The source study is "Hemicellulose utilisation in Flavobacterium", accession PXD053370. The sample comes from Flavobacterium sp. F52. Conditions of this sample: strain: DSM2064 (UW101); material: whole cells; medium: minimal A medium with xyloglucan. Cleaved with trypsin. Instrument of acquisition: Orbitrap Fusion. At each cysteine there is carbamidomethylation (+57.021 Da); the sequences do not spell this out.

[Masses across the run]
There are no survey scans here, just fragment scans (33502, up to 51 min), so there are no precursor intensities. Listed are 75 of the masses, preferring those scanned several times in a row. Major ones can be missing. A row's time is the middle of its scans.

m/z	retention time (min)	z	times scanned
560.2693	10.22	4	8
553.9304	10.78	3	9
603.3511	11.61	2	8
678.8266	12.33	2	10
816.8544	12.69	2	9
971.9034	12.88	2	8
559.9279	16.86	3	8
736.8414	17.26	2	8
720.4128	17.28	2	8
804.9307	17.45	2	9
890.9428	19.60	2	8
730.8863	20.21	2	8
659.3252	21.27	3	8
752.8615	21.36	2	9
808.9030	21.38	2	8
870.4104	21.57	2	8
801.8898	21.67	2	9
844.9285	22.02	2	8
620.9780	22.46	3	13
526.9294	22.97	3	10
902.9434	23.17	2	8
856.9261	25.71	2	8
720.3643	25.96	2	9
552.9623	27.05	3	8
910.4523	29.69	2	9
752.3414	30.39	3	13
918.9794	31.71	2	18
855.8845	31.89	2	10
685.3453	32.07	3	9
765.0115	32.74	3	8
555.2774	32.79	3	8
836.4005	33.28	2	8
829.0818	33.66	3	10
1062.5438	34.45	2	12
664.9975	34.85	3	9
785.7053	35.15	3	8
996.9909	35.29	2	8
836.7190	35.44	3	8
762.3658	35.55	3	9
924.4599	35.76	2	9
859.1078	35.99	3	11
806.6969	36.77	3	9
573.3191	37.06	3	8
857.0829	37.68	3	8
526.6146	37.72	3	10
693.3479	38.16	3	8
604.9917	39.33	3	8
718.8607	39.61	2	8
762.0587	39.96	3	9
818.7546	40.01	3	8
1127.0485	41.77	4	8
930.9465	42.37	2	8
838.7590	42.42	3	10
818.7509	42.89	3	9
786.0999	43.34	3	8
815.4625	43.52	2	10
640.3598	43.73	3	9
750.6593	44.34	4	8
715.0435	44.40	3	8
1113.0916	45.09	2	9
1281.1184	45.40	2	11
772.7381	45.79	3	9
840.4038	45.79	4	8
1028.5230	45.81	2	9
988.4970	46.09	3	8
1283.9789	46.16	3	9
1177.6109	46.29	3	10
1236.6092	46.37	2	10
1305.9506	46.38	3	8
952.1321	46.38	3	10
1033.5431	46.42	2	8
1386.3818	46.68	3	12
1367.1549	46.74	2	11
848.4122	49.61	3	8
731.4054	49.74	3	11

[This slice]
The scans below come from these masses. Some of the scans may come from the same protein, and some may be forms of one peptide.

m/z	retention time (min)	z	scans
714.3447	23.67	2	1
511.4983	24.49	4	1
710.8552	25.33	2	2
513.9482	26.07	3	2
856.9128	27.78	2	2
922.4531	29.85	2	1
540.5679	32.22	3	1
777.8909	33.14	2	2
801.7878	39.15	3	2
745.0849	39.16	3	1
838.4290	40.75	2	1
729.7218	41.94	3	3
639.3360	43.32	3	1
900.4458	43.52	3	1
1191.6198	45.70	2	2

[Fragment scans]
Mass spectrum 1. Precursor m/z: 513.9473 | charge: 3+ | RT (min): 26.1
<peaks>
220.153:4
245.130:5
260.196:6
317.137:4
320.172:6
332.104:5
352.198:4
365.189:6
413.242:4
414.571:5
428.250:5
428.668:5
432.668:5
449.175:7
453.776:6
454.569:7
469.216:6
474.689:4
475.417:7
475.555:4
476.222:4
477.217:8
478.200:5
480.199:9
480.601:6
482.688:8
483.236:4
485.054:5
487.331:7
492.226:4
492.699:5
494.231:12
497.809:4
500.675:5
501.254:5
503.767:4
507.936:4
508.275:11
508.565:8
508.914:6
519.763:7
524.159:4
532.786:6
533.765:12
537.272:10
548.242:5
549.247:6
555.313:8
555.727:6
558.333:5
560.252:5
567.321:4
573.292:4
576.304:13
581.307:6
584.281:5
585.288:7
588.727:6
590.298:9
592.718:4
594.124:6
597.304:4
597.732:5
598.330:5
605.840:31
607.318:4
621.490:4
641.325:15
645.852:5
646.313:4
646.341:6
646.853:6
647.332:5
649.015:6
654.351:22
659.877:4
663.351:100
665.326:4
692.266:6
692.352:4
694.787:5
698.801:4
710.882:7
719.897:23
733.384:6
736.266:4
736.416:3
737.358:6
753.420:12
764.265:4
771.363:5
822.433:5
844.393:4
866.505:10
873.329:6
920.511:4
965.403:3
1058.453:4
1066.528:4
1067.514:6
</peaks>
Top hit: TLDTDKIEHNILK (confidence 0.99)
Labelled peaks: y2 = 260.196, internal-HNI = 365.189, y4 = 487.331, internal-IEHN = 494.231, y8++ = 497.809, precursor-NH3+++ = 508.275, y9++ = 555.313, b10++ = 584.281, y10++ = 605.840, y11-H2O++ = 654.351, y11++ = 663.351, y12-H2O++ = 710.882, y12++ = 719.897, y6 = 753.420, y7 = 866.505

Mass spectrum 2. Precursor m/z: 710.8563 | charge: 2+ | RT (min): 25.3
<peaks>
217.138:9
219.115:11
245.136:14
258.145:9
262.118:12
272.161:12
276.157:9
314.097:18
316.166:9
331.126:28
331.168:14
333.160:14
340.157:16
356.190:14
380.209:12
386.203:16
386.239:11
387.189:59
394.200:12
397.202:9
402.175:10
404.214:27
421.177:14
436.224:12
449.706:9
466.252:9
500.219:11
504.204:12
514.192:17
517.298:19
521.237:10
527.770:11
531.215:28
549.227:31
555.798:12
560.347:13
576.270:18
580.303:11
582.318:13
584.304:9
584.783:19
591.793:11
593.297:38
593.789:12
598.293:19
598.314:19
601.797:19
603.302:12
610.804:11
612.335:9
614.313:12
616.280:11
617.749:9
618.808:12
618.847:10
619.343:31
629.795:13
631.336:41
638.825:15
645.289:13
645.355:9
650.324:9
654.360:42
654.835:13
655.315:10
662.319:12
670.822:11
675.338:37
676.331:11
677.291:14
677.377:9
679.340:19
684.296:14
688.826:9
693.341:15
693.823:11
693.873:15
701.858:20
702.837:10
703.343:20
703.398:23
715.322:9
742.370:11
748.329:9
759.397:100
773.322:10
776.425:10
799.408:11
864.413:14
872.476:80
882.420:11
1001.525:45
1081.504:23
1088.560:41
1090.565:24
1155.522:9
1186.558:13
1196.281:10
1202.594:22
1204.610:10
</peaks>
Top hit: AFNSELQNIQEK (confidence 0.99)
Labelled peaks: b2 = 219.115, y2-H2O = 258.145, internal-FN = 262.118, y2 = 276.157, internal-NSE = 331.126, b3 = 333.160, internal-LQN = 356.190, y6++ = 380.209, y3-H2O = 386.203, y3-NH3 = 387.189, b4-H2O = 402.175, y3 = 404.214, y4 = 517.298, a5 = 521.237, b5-H2O = 531.215, b5 = 549.227, y10-NH3++ = 593.297, y10++ = 601.797, y5-NH3 = 614.313, y5 = 631.336, b6-NH3 = 645.289, b6 = 662.319, y11++ = 675.338, precursor-H2O++ = 701.858, y6-NH3 = 742.370, y6 = 759.397, y7 = 872.476, y8 = 1001.525, y9 = 1088.560, y10 = 1202.594

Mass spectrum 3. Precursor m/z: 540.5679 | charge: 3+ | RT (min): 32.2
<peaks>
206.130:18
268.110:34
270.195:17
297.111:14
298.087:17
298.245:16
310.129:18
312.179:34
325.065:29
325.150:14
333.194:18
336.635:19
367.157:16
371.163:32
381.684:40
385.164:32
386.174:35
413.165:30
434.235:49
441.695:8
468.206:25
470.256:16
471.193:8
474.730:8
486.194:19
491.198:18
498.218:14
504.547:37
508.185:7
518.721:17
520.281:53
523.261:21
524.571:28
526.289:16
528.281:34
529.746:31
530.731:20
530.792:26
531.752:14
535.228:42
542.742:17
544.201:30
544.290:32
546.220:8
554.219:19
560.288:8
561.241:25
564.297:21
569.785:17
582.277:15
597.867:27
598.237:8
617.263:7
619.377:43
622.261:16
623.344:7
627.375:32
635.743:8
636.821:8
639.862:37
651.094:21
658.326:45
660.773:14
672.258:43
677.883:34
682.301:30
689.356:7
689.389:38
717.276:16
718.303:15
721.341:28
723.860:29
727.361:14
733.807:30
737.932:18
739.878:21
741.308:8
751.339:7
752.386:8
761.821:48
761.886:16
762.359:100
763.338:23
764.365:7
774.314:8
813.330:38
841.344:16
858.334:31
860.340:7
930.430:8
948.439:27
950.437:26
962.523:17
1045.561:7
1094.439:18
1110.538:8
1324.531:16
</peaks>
Top hit: PGEEMQWYEHWK (confidence 0.99)
Labelled peaks: y2 = 333.194, y5++ = 381.684, b4 = 413.165, y3 = 470.256, y6++ = 474.730, y7-H2O++ = 529.746, b5 = 544.201, y4-NH3 = 582.277, b10-NH3++ = 635.743, b6 = 672.258, y11++ = 761.821, y5 = 762.359, b7 = 858.334, y6-H2O = 930.430, y6 = 948.439

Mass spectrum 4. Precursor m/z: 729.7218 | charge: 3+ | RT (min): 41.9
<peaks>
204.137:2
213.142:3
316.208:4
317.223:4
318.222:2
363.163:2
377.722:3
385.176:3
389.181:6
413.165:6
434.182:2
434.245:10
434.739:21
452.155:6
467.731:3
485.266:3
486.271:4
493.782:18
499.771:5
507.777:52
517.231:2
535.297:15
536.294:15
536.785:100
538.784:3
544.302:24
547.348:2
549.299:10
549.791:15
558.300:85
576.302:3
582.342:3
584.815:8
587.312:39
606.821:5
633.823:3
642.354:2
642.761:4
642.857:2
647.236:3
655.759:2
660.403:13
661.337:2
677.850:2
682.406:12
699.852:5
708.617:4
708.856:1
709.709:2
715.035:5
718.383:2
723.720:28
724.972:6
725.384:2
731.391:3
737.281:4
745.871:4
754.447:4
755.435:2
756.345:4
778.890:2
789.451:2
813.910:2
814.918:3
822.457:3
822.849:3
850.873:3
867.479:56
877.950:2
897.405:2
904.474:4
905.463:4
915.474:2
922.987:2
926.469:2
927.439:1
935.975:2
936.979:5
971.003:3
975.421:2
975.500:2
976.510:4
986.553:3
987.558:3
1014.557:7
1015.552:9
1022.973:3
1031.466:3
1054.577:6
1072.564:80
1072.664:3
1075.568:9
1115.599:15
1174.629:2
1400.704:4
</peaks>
Top hit: FGRPVVPNFTPADEPFVIGK (confidence 0.90)
Labelled peaks: y2 = 204.137, y3 = 317.223, internal-NFT = 363.163, internal-PADE = 413.165, b8++ = 434.245, b9++ = 507.777, y10++ = 536.785, b10-H2O++ = 549.299, b10-NH3++ = 549.791, b10++ = 558.300, y11++ = 587.312, b11++ = 606.821, b12-NH3++ = 633.823, b12++ = 642.354, b12++ M+1 = 642.857, y6 = 660.403, b13++ = 699.852, y13-H2O++ = 708.856, precursor-H2O+++ = 723.720, y7 = 789.451, b8 = 867.479, y8 = 904.474, y17-NH3++ = 905.463, b17++ = 935.975, y9 = 975.500, a9 = 986.553, a9 M+1 = 987.558, b9 = 1014.557, y10 = 1072.564, b10 = 1115.599

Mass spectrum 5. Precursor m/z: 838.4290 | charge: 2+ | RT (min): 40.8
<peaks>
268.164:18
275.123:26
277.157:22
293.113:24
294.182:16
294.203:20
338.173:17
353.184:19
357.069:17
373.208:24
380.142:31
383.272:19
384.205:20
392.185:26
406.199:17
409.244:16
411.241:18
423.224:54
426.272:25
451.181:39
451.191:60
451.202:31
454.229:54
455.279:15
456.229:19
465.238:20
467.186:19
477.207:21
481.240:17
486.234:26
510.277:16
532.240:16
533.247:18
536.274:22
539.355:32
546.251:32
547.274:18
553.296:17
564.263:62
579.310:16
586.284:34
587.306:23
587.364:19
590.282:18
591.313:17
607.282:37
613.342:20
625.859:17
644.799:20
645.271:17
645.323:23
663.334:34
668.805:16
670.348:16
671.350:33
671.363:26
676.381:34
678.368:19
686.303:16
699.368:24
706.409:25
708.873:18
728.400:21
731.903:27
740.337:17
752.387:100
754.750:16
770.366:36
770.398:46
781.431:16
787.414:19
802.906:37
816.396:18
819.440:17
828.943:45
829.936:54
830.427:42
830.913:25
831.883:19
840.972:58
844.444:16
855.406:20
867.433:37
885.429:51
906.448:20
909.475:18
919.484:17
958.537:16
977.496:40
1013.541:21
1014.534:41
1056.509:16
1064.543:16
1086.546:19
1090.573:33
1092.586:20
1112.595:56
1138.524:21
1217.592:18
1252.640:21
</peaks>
Top hit: ATYDLVKDAIYEFK (confidence 0.99)
Labelled peaks: y2-NH3 = 277.157, y2 = 294.182, internal-TYD = 380.142, y3-NH3 = 406.199, y3 = 423.224, b4 = 451.181, b5-H2O = 546.251, b5 = 564.263, y4 = 586.284, y10++ = 613.342, b6-H2O = 645.323, b6 = 663.334, y5 = 699.368, y12++ = 752.387, y6 = 770.398, y13++ = 802.906, y7-H2O = 867.433, y7 = 885.429, b8 = 906.448, b9 = 977.496, y8 = 1013.541, b10 = 1090.573, y9 = 1112.595

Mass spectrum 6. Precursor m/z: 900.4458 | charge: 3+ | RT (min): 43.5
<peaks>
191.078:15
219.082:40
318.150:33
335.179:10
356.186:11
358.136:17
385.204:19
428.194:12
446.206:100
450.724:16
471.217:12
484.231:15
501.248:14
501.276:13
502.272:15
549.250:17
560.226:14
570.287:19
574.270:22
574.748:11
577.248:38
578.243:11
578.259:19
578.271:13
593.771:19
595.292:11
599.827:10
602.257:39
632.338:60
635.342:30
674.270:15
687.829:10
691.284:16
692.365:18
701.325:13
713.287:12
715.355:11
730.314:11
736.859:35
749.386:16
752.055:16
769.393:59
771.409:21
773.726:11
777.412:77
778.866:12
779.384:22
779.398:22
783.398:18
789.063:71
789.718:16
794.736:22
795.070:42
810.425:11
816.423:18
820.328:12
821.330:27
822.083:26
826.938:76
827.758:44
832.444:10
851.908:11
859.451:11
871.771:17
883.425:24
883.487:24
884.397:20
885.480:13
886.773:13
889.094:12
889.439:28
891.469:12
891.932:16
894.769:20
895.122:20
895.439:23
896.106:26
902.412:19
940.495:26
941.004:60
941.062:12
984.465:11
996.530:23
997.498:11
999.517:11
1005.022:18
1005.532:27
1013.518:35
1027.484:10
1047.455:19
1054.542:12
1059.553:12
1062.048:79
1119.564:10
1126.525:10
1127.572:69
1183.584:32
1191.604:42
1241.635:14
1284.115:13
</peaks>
Top hit: SMVQMNENIVGLDAAILMHPTTWK (confidence 0.99)
Labelled peaks: b2 = 219.082, b3 = 318.150, internal-NEN = 358.136, y6++ = 385.204, b4-H2O = 428.194, b4 = 446.206, y7++ = 450.724, internal-NENI = 471.217, a5 = 549.250, b5-NH3 = 560.226, b5 = 577.248, y5 = 632.338, b6-NH3 = 674.270, b6 = 691.284, y12++ = 692.365, y6 = 769.393, y14++ = 777.412, y21+++ = 794.736, y21+++ M+1 = 795.070, b7 = 820.328, y15++ = 826.938, y22+++ = 827.758, y7-NH3 = 883.425, y16++ = 883.487, precursor-NH3+++ = 894.769, y17++ = 940.495, y18-NH3++ = 996.530, y18++ = 1005.022, y18++ M+1 = 1005.532, y8 = 1013.518, b9 = 1047.455, y19++ = 1062.048, y20++ = 1127.572, y21++ = 1191.604

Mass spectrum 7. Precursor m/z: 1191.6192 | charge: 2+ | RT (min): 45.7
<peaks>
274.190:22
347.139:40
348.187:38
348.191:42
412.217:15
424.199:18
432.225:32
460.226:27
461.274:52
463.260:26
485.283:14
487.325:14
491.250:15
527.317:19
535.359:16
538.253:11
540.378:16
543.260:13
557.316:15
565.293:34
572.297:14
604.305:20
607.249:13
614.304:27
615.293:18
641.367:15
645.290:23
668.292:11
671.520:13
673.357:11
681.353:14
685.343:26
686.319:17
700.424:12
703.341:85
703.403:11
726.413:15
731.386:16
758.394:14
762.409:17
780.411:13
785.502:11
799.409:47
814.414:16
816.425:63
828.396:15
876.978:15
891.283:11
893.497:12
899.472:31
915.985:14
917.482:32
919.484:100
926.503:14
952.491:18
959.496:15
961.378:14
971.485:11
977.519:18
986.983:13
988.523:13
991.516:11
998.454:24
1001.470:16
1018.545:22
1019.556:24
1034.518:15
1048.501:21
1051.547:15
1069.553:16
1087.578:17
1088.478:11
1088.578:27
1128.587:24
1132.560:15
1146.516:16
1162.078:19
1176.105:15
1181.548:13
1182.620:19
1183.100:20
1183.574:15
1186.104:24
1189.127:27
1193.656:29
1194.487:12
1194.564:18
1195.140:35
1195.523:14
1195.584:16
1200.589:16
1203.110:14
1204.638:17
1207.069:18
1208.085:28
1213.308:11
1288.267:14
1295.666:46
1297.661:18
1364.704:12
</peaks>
Top hit: MNTITAAITAVGGYVPDFVLSNK (confidence 0.99)
Labelled peaks: b3 = 347.139, y3 = 348.187, a4 = 432.225, b4 = 460.226, y4 = 461.274, b5-H2O = 543.260, b6-H2O = 614.304, b7-H2O = 685.343, b7-NH3 = 686.319, b7 = 703.341, b8-NH3 = 799.409, b8 = 816.425, b9-H2O = 899.472, b9 = 917.482, y8 = 919.484, b10-NH3 = 971.485, b10 = 988.523, y9 = 1018.545, y9 M+1 = 1019.556, b11-H2O = 1069.553, b11 = 1087.578, precursor-H2O++ = 1182.620, precursor-NH3++ = 1183.100, y12 = 1295.666, b14 = 1364.704

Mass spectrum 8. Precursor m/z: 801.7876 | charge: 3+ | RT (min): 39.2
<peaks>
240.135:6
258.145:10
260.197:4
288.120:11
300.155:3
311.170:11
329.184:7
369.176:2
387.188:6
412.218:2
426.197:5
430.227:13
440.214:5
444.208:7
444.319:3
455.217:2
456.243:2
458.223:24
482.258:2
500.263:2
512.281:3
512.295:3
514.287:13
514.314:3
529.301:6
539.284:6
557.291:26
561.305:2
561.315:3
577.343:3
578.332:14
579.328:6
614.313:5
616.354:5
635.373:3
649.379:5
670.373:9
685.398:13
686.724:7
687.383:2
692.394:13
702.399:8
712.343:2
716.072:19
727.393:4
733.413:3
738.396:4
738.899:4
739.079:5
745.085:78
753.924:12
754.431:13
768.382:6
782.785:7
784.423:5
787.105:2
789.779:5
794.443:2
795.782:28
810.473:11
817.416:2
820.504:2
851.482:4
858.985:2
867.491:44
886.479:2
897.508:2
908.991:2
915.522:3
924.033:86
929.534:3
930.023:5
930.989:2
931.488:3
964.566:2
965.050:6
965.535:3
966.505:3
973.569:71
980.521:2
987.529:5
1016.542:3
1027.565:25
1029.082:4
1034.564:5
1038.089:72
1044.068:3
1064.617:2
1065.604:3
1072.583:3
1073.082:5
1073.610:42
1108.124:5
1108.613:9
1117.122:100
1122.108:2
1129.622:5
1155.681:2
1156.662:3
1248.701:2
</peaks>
Top hit: GISAEVINIHTIKPLDEEAILK (confidence 0.99)
Labelled peaks: b3-H2O = 240.135, b3 = 258.145, y2 = 260.197, internal-SAE = 288.120, internal-AEV = 300.155, b4-H2O = 311.170, b4 = 329.184, internal-SAEV = 387.188, a5 = 430.227, b5-H2O = 440.214, y4 = 444.319, internal-EVIN = 456.243, b5 = 458.223, y9++ = 514.287, a6 = 529.301, b6-H2O = 539.284, b6 = 557.291, y10++ = 578.332, b7 = 670.373, y12++ = 685.398, y6 = 702.399, y19+++ = 716.072, y20+++ = 745.085, y13++ = 753.924, y13++ M+1 = 754.431, y21+++ = 782.785, b8 = 784.423, precursor-H2O+++ = 795.782, y14++ = 810.473, y7 = 817.416, b16++ = 851.482, y15-NH3++ = 858.985, y15++ = 867.491, b9 = 897.508, y16-NH3++ = 915.522, y16++ = 924.033, y17-H2O++ = 964.566, y17-NH3++ = 965.050, y17++ = 973.569, b18++ = 980.521, b10-H2O = 1016.542, y9 = 1027.565, y18-H2O++ = 1029.082, b10 = 1034.564, y18++ = 1038.089, y19-H2O++ = 1064.617, b20++ = 1072.583, b20++ M+1 = 1073.082, y19++ = 1073.610, y20-H2O++ = 1108.124, y20-NH3++ = 1108.613, y20++ = 1117.122, y10 = 1155.681, b12 = 1248.701

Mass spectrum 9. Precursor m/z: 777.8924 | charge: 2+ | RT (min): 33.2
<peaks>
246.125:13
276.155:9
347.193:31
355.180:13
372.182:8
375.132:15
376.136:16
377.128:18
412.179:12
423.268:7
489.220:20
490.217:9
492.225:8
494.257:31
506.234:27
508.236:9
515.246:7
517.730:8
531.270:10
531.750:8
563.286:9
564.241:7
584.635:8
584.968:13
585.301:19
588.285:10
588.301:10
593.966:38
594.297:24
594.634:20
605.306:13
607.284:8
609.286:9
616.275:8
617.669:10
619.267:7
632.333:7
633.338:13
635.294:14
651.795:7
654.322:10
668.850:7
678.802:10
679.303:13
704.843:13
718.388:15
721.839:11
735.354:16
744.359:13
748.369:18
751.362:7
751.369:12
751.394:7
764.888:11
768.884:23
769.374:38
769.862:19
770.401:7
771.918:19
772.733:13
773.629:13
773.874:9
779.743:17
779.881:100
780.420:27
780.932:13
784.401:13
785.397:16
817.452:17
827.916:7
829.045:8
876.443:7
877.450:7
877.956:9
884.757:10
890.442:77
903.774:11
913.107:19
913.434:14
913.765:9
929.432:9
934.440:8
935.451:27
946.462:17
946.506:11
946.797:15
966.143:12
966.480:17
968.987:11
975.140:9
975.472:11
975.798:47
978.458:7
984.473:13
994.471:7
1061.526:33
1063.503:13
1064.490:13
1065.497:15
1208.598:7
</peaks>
Top hit: YRADVLVEDFAEK (confidence 0.99)
Labelled peaks: y2 = 276.155, y3 = 347.193, y4 = 494.257, b4 = 506.234, b9++ = 531.270, b5-NH3 = 588.285, b5 = 605.306, y5 = 609.286, b12++ = 704.843, b6 = 718.388, precursor-H2O++ = 768.884, precursor-NH3++ = 769.374, b7 = 817.452, b8 = 946.506, b9 = 1061.526, b10 = 1208.598

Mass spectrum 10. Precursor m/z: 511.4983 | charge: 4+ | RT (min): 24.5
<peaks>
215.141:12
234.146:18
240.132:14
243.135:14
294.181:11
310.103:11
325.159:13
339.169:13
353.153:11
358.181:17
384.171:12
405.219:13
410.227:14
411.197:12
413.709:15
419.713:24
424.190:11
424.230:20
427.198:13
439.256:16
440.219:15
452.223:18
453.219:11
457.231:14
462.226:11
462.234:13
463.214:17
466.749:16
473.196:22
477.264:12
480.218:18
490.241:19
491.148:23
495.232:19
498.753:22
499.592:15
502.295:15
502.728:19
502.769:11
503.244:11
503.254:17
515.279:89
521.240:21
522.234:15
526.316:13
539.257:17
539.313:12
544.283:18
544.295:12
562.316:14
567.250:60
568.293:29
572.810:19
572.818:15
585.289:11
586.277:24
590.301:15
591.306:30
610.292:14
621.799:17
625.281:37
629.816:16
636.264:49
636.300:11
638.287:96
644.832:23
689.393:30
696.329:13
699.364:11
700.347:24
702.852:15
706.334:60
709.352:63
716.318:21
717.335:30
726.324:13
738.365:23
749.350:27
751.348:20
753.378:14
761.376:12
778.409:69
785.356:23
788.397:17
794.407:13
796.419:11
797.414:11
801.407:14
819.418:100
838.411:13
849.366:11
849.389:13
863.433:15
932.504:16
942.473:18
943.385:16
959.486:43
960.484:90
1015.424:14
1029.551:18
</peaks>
Top hit: ASGHVDAFNDPLIDNKDSK (confidence 0.99)
Labelled peaks: y2 = 234.146, a4 = 325.159, b4 = 353.153, b8-H2O++ = 384.171, a5 = 424.230, internal-DPLI = 439.256, b5 = 452.223, y8++ = 466.749, internal-DNKD = 473.196, y4 = 477.264, y9++ = 515.279, a6 = 539.257, b6 = 567.250, y5 = 591.306, a7 = 610.292, y11++ = 629.816, b7 = 638.287, y6 = 706.334, b8 = 785.356, y7-H2O = 801.407, y7 = 819.418, y8 = 932.504, y9 = 1029.551

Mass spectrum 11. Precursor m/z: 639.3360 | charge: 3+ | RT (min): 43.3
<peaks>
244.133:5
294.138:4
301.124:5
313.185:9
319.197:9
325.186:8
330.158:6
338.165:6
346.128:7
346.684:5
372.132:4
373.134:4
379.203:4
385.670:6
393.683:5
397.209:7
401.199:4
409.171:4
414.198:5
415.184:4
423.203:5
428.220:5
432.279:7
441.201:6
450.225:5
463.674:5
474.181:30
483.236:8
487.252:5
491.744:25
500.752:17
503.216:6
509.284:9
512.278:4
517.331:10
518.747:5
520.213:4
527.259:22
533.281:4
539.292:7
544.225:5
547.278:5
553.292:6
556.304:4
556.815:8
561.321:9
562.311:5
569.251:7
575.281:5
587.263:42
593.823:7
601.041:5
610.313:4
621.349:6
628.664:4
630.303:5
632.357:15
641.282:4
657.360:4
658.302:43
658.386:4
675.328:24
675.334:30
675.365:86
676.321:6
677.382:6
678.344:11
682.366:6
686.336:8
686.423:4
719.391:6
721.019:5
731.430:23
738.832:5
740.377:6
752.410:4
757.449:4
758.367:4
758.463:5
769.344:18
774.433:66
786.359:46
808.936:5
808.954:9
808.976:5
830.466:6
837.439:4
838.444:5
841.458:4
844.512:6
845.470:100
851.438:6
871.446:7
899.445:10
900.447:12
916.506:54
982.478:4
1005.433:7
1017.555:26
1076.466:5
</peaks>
Top hit: TDEQLAQITAAVNELTAK (confidence 0.99)
Labelled peaks: internal-QLA = 313.185, y3 = 319.197, internal-DEQ = 373.134, y7-NH3++ = 379.203, internal-AVNE = 414.198, y4 = 432.279, b4 = 474.181, y10++ = 509.284, y11-H2O++ = 556.815, y5 = 561.321, b5-H2O = 569.251, b5 = 587.263, a6 = 630.303, b6-NH3 = 641.282, y6-H2O = 657.360, b6 = 658.302, y6 = 675.365, a7 = 758.367, y7 = 774.433, b7 = 786.359, y16-H2O++ = 841.458, y8 = 845.470, a8 = 871.446, b8 = 899.445, y9 = 916.506, b9-H2O = 982.478, y10 = 1017.555

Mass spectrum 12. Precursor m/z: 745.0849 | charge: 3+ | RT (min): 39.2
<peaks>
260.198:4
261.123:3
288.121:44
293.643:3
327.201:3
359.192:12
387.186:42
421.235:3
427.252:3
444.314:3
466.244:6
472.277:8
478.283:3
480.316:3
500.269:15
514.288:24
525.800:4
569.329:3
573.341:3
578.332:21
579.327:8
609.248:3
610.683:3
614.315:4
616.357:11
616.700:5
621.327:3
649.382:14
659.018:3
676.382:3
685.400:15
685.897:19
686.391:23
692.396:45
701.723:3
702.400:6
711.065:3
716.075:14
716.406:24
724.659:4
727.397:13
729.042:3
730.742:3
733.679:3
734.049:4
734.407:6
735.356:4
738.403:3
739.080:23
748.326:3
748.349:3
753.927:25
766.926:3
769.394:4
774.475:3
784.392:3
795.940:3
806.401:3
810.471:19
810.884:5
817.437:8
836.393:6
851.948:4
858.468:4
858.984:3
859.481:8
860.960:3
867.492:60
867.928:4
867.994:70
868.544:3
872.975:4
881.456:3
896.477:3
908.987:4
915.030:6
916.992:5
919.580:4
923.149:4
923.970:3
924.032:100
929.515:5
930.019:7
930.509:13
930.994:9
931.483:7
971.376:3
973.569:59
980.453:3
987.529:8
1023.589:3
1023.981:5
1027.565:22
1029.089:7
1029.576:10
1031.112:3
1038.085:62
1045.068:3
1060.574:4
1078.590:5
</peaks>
Against scan 8, the neutral mass is about 170.11 Da lighter. Shared peaks include that scan's y12++, y13++, y14++, y15++, y16++, y17++, y18++ and y19+++. Moved by the same mass: that scan's b5 to 288.121 (b3 here), b6 to 387.186 (b4 here), b7 to 500.269 (b5 here), b8 to 614.315 (b6 here), b9 to 727.397 (b7 here).
Top hit: SAEVINIHTIKPLDEEAILK (confidence 0.99)
Labelled peaks: y2 = 260.198, b3 = 288.121, internal-VIN = 327.201, a4 = 359.192, b4 = 387.186, internal-EAIL = 427.252, y4 = 444.314, a5 = 472.277, b5 = 500.269, y9++ = 514.288, y10-H2O++ = 569.329, y10++ = 578.332, b6 = 614.315, y17+++ = 649.382, y12++ = 685.400, y12++ M+1 = 685.897, y18+++ = 692.396, y6 = 702.400, y19+++ = 716.075, y19+++ M+1 = 716.406, b7 = 727.397, precursor-H2O+++ = 739.080, y13++ = 753.927, y14++ = 810.471, y7 = 817.437, y15-NH3++ = 858.984, y15++ = 867.492, y15++ M+1 = 867.994, y16-H2O++ = 915.030, y16++ = 924.032, y8 = 930.509, b17++ = 930.994, y17++ = 973.569, b18++ = 987.529, y9 = 1027.565, y18-H2O++ = 1029.089, y18-NH3++ = 1029.576, y18++ = 1038.085, b10-H2O = 1060.574, b10 = 1078.590

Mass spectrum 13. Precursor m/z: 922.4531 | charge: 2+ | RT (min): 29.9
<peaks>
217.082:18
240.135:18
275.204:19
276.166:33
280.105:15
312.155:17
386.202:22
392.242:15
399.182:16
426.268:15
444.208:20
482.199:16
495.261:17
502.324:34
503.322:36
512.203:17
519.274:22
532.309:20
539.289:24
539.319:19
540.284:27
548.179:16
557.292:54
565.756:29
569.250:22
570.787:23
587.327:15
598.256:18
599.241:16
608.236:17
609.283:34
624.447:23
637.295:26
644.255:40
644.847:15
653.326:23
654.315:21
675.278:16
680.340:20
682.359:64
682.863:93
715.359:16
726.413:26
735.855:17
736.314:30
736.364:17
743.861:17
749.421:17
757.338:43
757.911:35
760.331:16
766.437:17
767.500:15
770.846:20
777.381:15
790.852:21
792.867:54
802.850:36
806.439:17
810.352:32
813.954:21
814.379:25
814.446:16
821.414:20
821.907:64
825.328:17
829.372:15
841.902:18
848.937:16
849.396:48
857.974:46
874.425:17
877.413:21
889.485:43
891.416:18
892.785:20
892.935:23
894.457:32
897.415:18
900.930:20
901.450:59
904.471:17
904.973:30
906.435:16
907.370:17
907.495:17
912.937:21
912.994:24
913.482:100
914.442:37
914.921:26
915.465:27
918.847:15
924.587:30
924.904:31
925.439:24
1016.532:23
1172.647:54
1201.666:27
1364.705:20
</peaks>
Top hit: TTYDYLAENRDELIK (confidence 0.90)
Labelled peaks: y4 = 502.324, b5 = 644.255, y11++ = 682.359, y11++ M+1 = 682.863, b12++ = 736.314, b6 = 757.338, b13++ = 792.867, b7-H2O = 810.352, y13++ = 821.414, b14++ = 849.396, y8 = 1016.532

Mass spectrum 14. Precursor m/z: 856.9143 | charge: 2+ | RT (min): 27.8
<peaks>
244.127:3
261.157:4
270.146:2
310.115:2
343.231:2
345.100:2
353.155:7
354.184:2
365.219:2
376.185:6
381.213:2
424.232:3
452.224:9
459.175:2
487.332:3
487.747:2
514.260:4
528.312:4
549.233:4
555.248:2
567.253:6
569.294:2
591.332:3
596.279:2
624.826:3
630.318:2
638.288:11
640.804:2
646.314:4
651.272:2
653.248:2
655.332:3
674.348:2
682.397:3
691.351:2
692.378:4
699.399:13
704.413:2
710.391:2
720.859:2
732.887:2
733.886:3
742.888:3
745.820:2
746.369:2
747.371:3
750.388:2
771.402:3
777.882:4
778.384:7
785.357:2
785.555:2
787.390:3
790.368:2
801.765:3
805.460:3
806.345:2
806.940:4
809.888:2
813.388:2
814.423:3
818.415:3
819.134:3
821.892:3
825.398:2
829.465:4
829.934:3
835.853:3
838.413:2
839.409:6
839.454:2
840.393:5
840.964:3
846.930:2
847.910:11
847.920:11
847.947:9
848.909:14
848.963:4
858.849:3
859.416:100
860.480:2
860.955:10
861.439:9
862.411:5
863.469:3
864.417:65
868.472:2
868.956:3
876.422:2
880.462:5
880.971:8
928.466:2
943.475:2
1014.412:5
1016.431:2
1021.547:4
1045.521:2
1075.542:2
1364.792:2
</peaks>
Relative to scan 10, the neutral mass is about 330.15 Da lighter. Shared peaks include that scan's b4, b5, b6, b7 and b8. Moved by the same mass: scan 10's y5 to 261.157 (y2 here), y6 to 376.185 (y3 here), y9 to 699.399 (y6 here).
Top hit: ASGHVDAFNDPLIDNK (confidence 0.99)
Labelled peaks: y2-NH3 = 244.127, y2 = 261.157, b4 = 353.155, y3 = 376.185, a5 = 424.232, b5 = 452.224, b6-H2O = 549.233, b6 = 567.253, b7 = 638.288, y6 = 699.399, y14++ = 777.882, b8 = 785.357, y7 = 814.423, precursor-H2O++ = 847.910, y8 = 928.466, b10 = 1014.412, y9 = 1075.542
Another precursor seems to contribute: TKLGQYTDTIIETTK, 2+, precursor 856.46. Ions: b3 = 343.231, b5 = 528.312, y5 = 591.332, y6 = 704.413, y7 = 805.460

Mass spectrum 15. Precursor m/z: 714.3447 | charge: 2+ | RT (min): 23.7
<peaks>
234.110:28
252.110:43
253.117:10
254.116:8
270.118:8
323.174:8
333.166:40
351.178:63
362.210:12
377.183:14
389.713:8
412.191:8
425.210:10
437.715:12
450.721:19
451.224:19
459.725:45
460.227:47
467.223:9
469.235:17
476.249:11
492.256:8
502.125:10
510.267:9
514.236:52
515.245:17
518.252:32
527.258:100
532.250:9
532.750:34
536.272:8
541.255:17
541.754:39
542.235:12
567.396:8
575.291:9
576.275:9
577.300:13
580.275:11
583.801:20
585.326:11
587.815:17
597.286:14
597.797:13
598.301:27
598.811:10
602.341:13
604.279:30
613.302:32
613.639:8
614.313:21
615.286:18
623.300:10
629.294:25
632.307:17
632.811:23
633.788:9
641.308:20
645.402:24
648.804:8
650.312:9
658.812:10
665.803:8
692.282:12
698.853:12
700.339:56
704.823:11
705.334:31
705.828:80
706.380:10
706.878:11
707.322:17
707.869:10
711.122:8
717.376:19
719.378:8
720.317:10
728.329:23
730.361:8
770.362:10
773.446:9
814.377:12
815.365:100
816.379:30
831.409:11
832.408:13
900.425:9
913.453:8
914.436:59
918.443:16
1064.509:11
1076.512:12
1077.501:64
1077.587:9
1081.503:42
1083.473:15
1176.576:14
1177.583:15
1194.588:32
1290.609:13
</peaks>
Top hit: DTIHHLNSYISQ (confidence 0.99)
Labelled peaks: y2 = 234.110, b8-H2O++ = 450.721, b8-H2O++ M+1 = 451.224, b8++ = 459.725, b8++ M+1 = 460.227, b4 = 467.223, b9-H2O++ = 532.250, b9-NH3++ = 532.750, b9++ = 541.255, y5 = 597.286, b10++ = 597.797, b5 = 604.279, b11-H2O++ = 632.307, b11-H2O++ M+1 = 632.811, b11++ = 641.308, precursor-H2O++ = 705.334, precursor-NH3++ = 705.828, b6 = 717.376, b7-NH3 = 814.377, b7 = 831.409, b8-H2O = 900.425, b8 = 918.443, b9 = 1081.503, b10-H2O = 1176.576, b10-H2O M+1 = 1177.583, b10 = 1194.588
Another precursor seems to contribute: HNVYVNAGFYSR, 2+, precursor 713.84. Ions: b2 = 252.110, b3 = 351.178, y3 = 425.210, b4 = 514.236, y6 = 700.339, y8 = 913.453, y9 = 1076.512

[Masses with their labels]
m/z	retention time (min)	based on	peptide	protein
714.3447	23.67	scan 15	DTIHHLNSYISQ	-
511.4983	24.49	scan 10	ASGHVDAFNDPLIDNKDSK	glyQS
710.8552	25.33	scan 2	AFNSELQNIQEK	-
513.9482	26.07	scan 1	TLDTDKIEHNILK	-
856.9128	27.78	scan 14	ASGHVDAFNDPLIDNK	glyQS
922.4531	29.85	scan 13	TTYDYLAENRDELIK	-
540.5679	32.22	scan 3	PGEEMQWYEHWK	glyQS
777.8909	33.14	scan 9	YRADVLVEDFAEK	glyQS
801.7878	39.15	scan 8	GISAEVINIHTIKPLDEEAILK	Transketolase, central region (A0A444VW95)
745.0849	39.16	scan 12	SAEVINIHTIKPLDEEAILK	Transketolase, central region (A0A444VW95)
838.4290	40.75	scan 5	ATYDLVKDAIYEFK	Glycogen branching enzyme (A0AAC9GHH4)
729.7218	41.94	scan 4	FGRPVVPNFTPADEPFVIGK	a variant or close relative of Transketolase, central region (A0A444VW95)
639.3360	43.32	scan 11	TDEQLAQITAAVNELTAK	-
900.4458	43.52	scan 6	SMVQMNENIVGLDAAILMHPTTWK	glyQS
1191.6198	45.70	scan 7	MNTITAAITAVGGYVPDFVLSNK	-

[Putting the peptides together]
- Scans 3, 6, 9, 10 and 14: 5 peptides of Glycine--tRNA ligase (glyQS, A0A444W125, Flavobacterium anhuiense). These scans cover residues 55-97, 100-112 and 276-287 of its 513 residues.
- Scans 4, 8 and 12: 3 peptides of Transketolase, central region (NU08_3296, A0A444VW95, Flavobacterium anhuiense) or of its close relatives.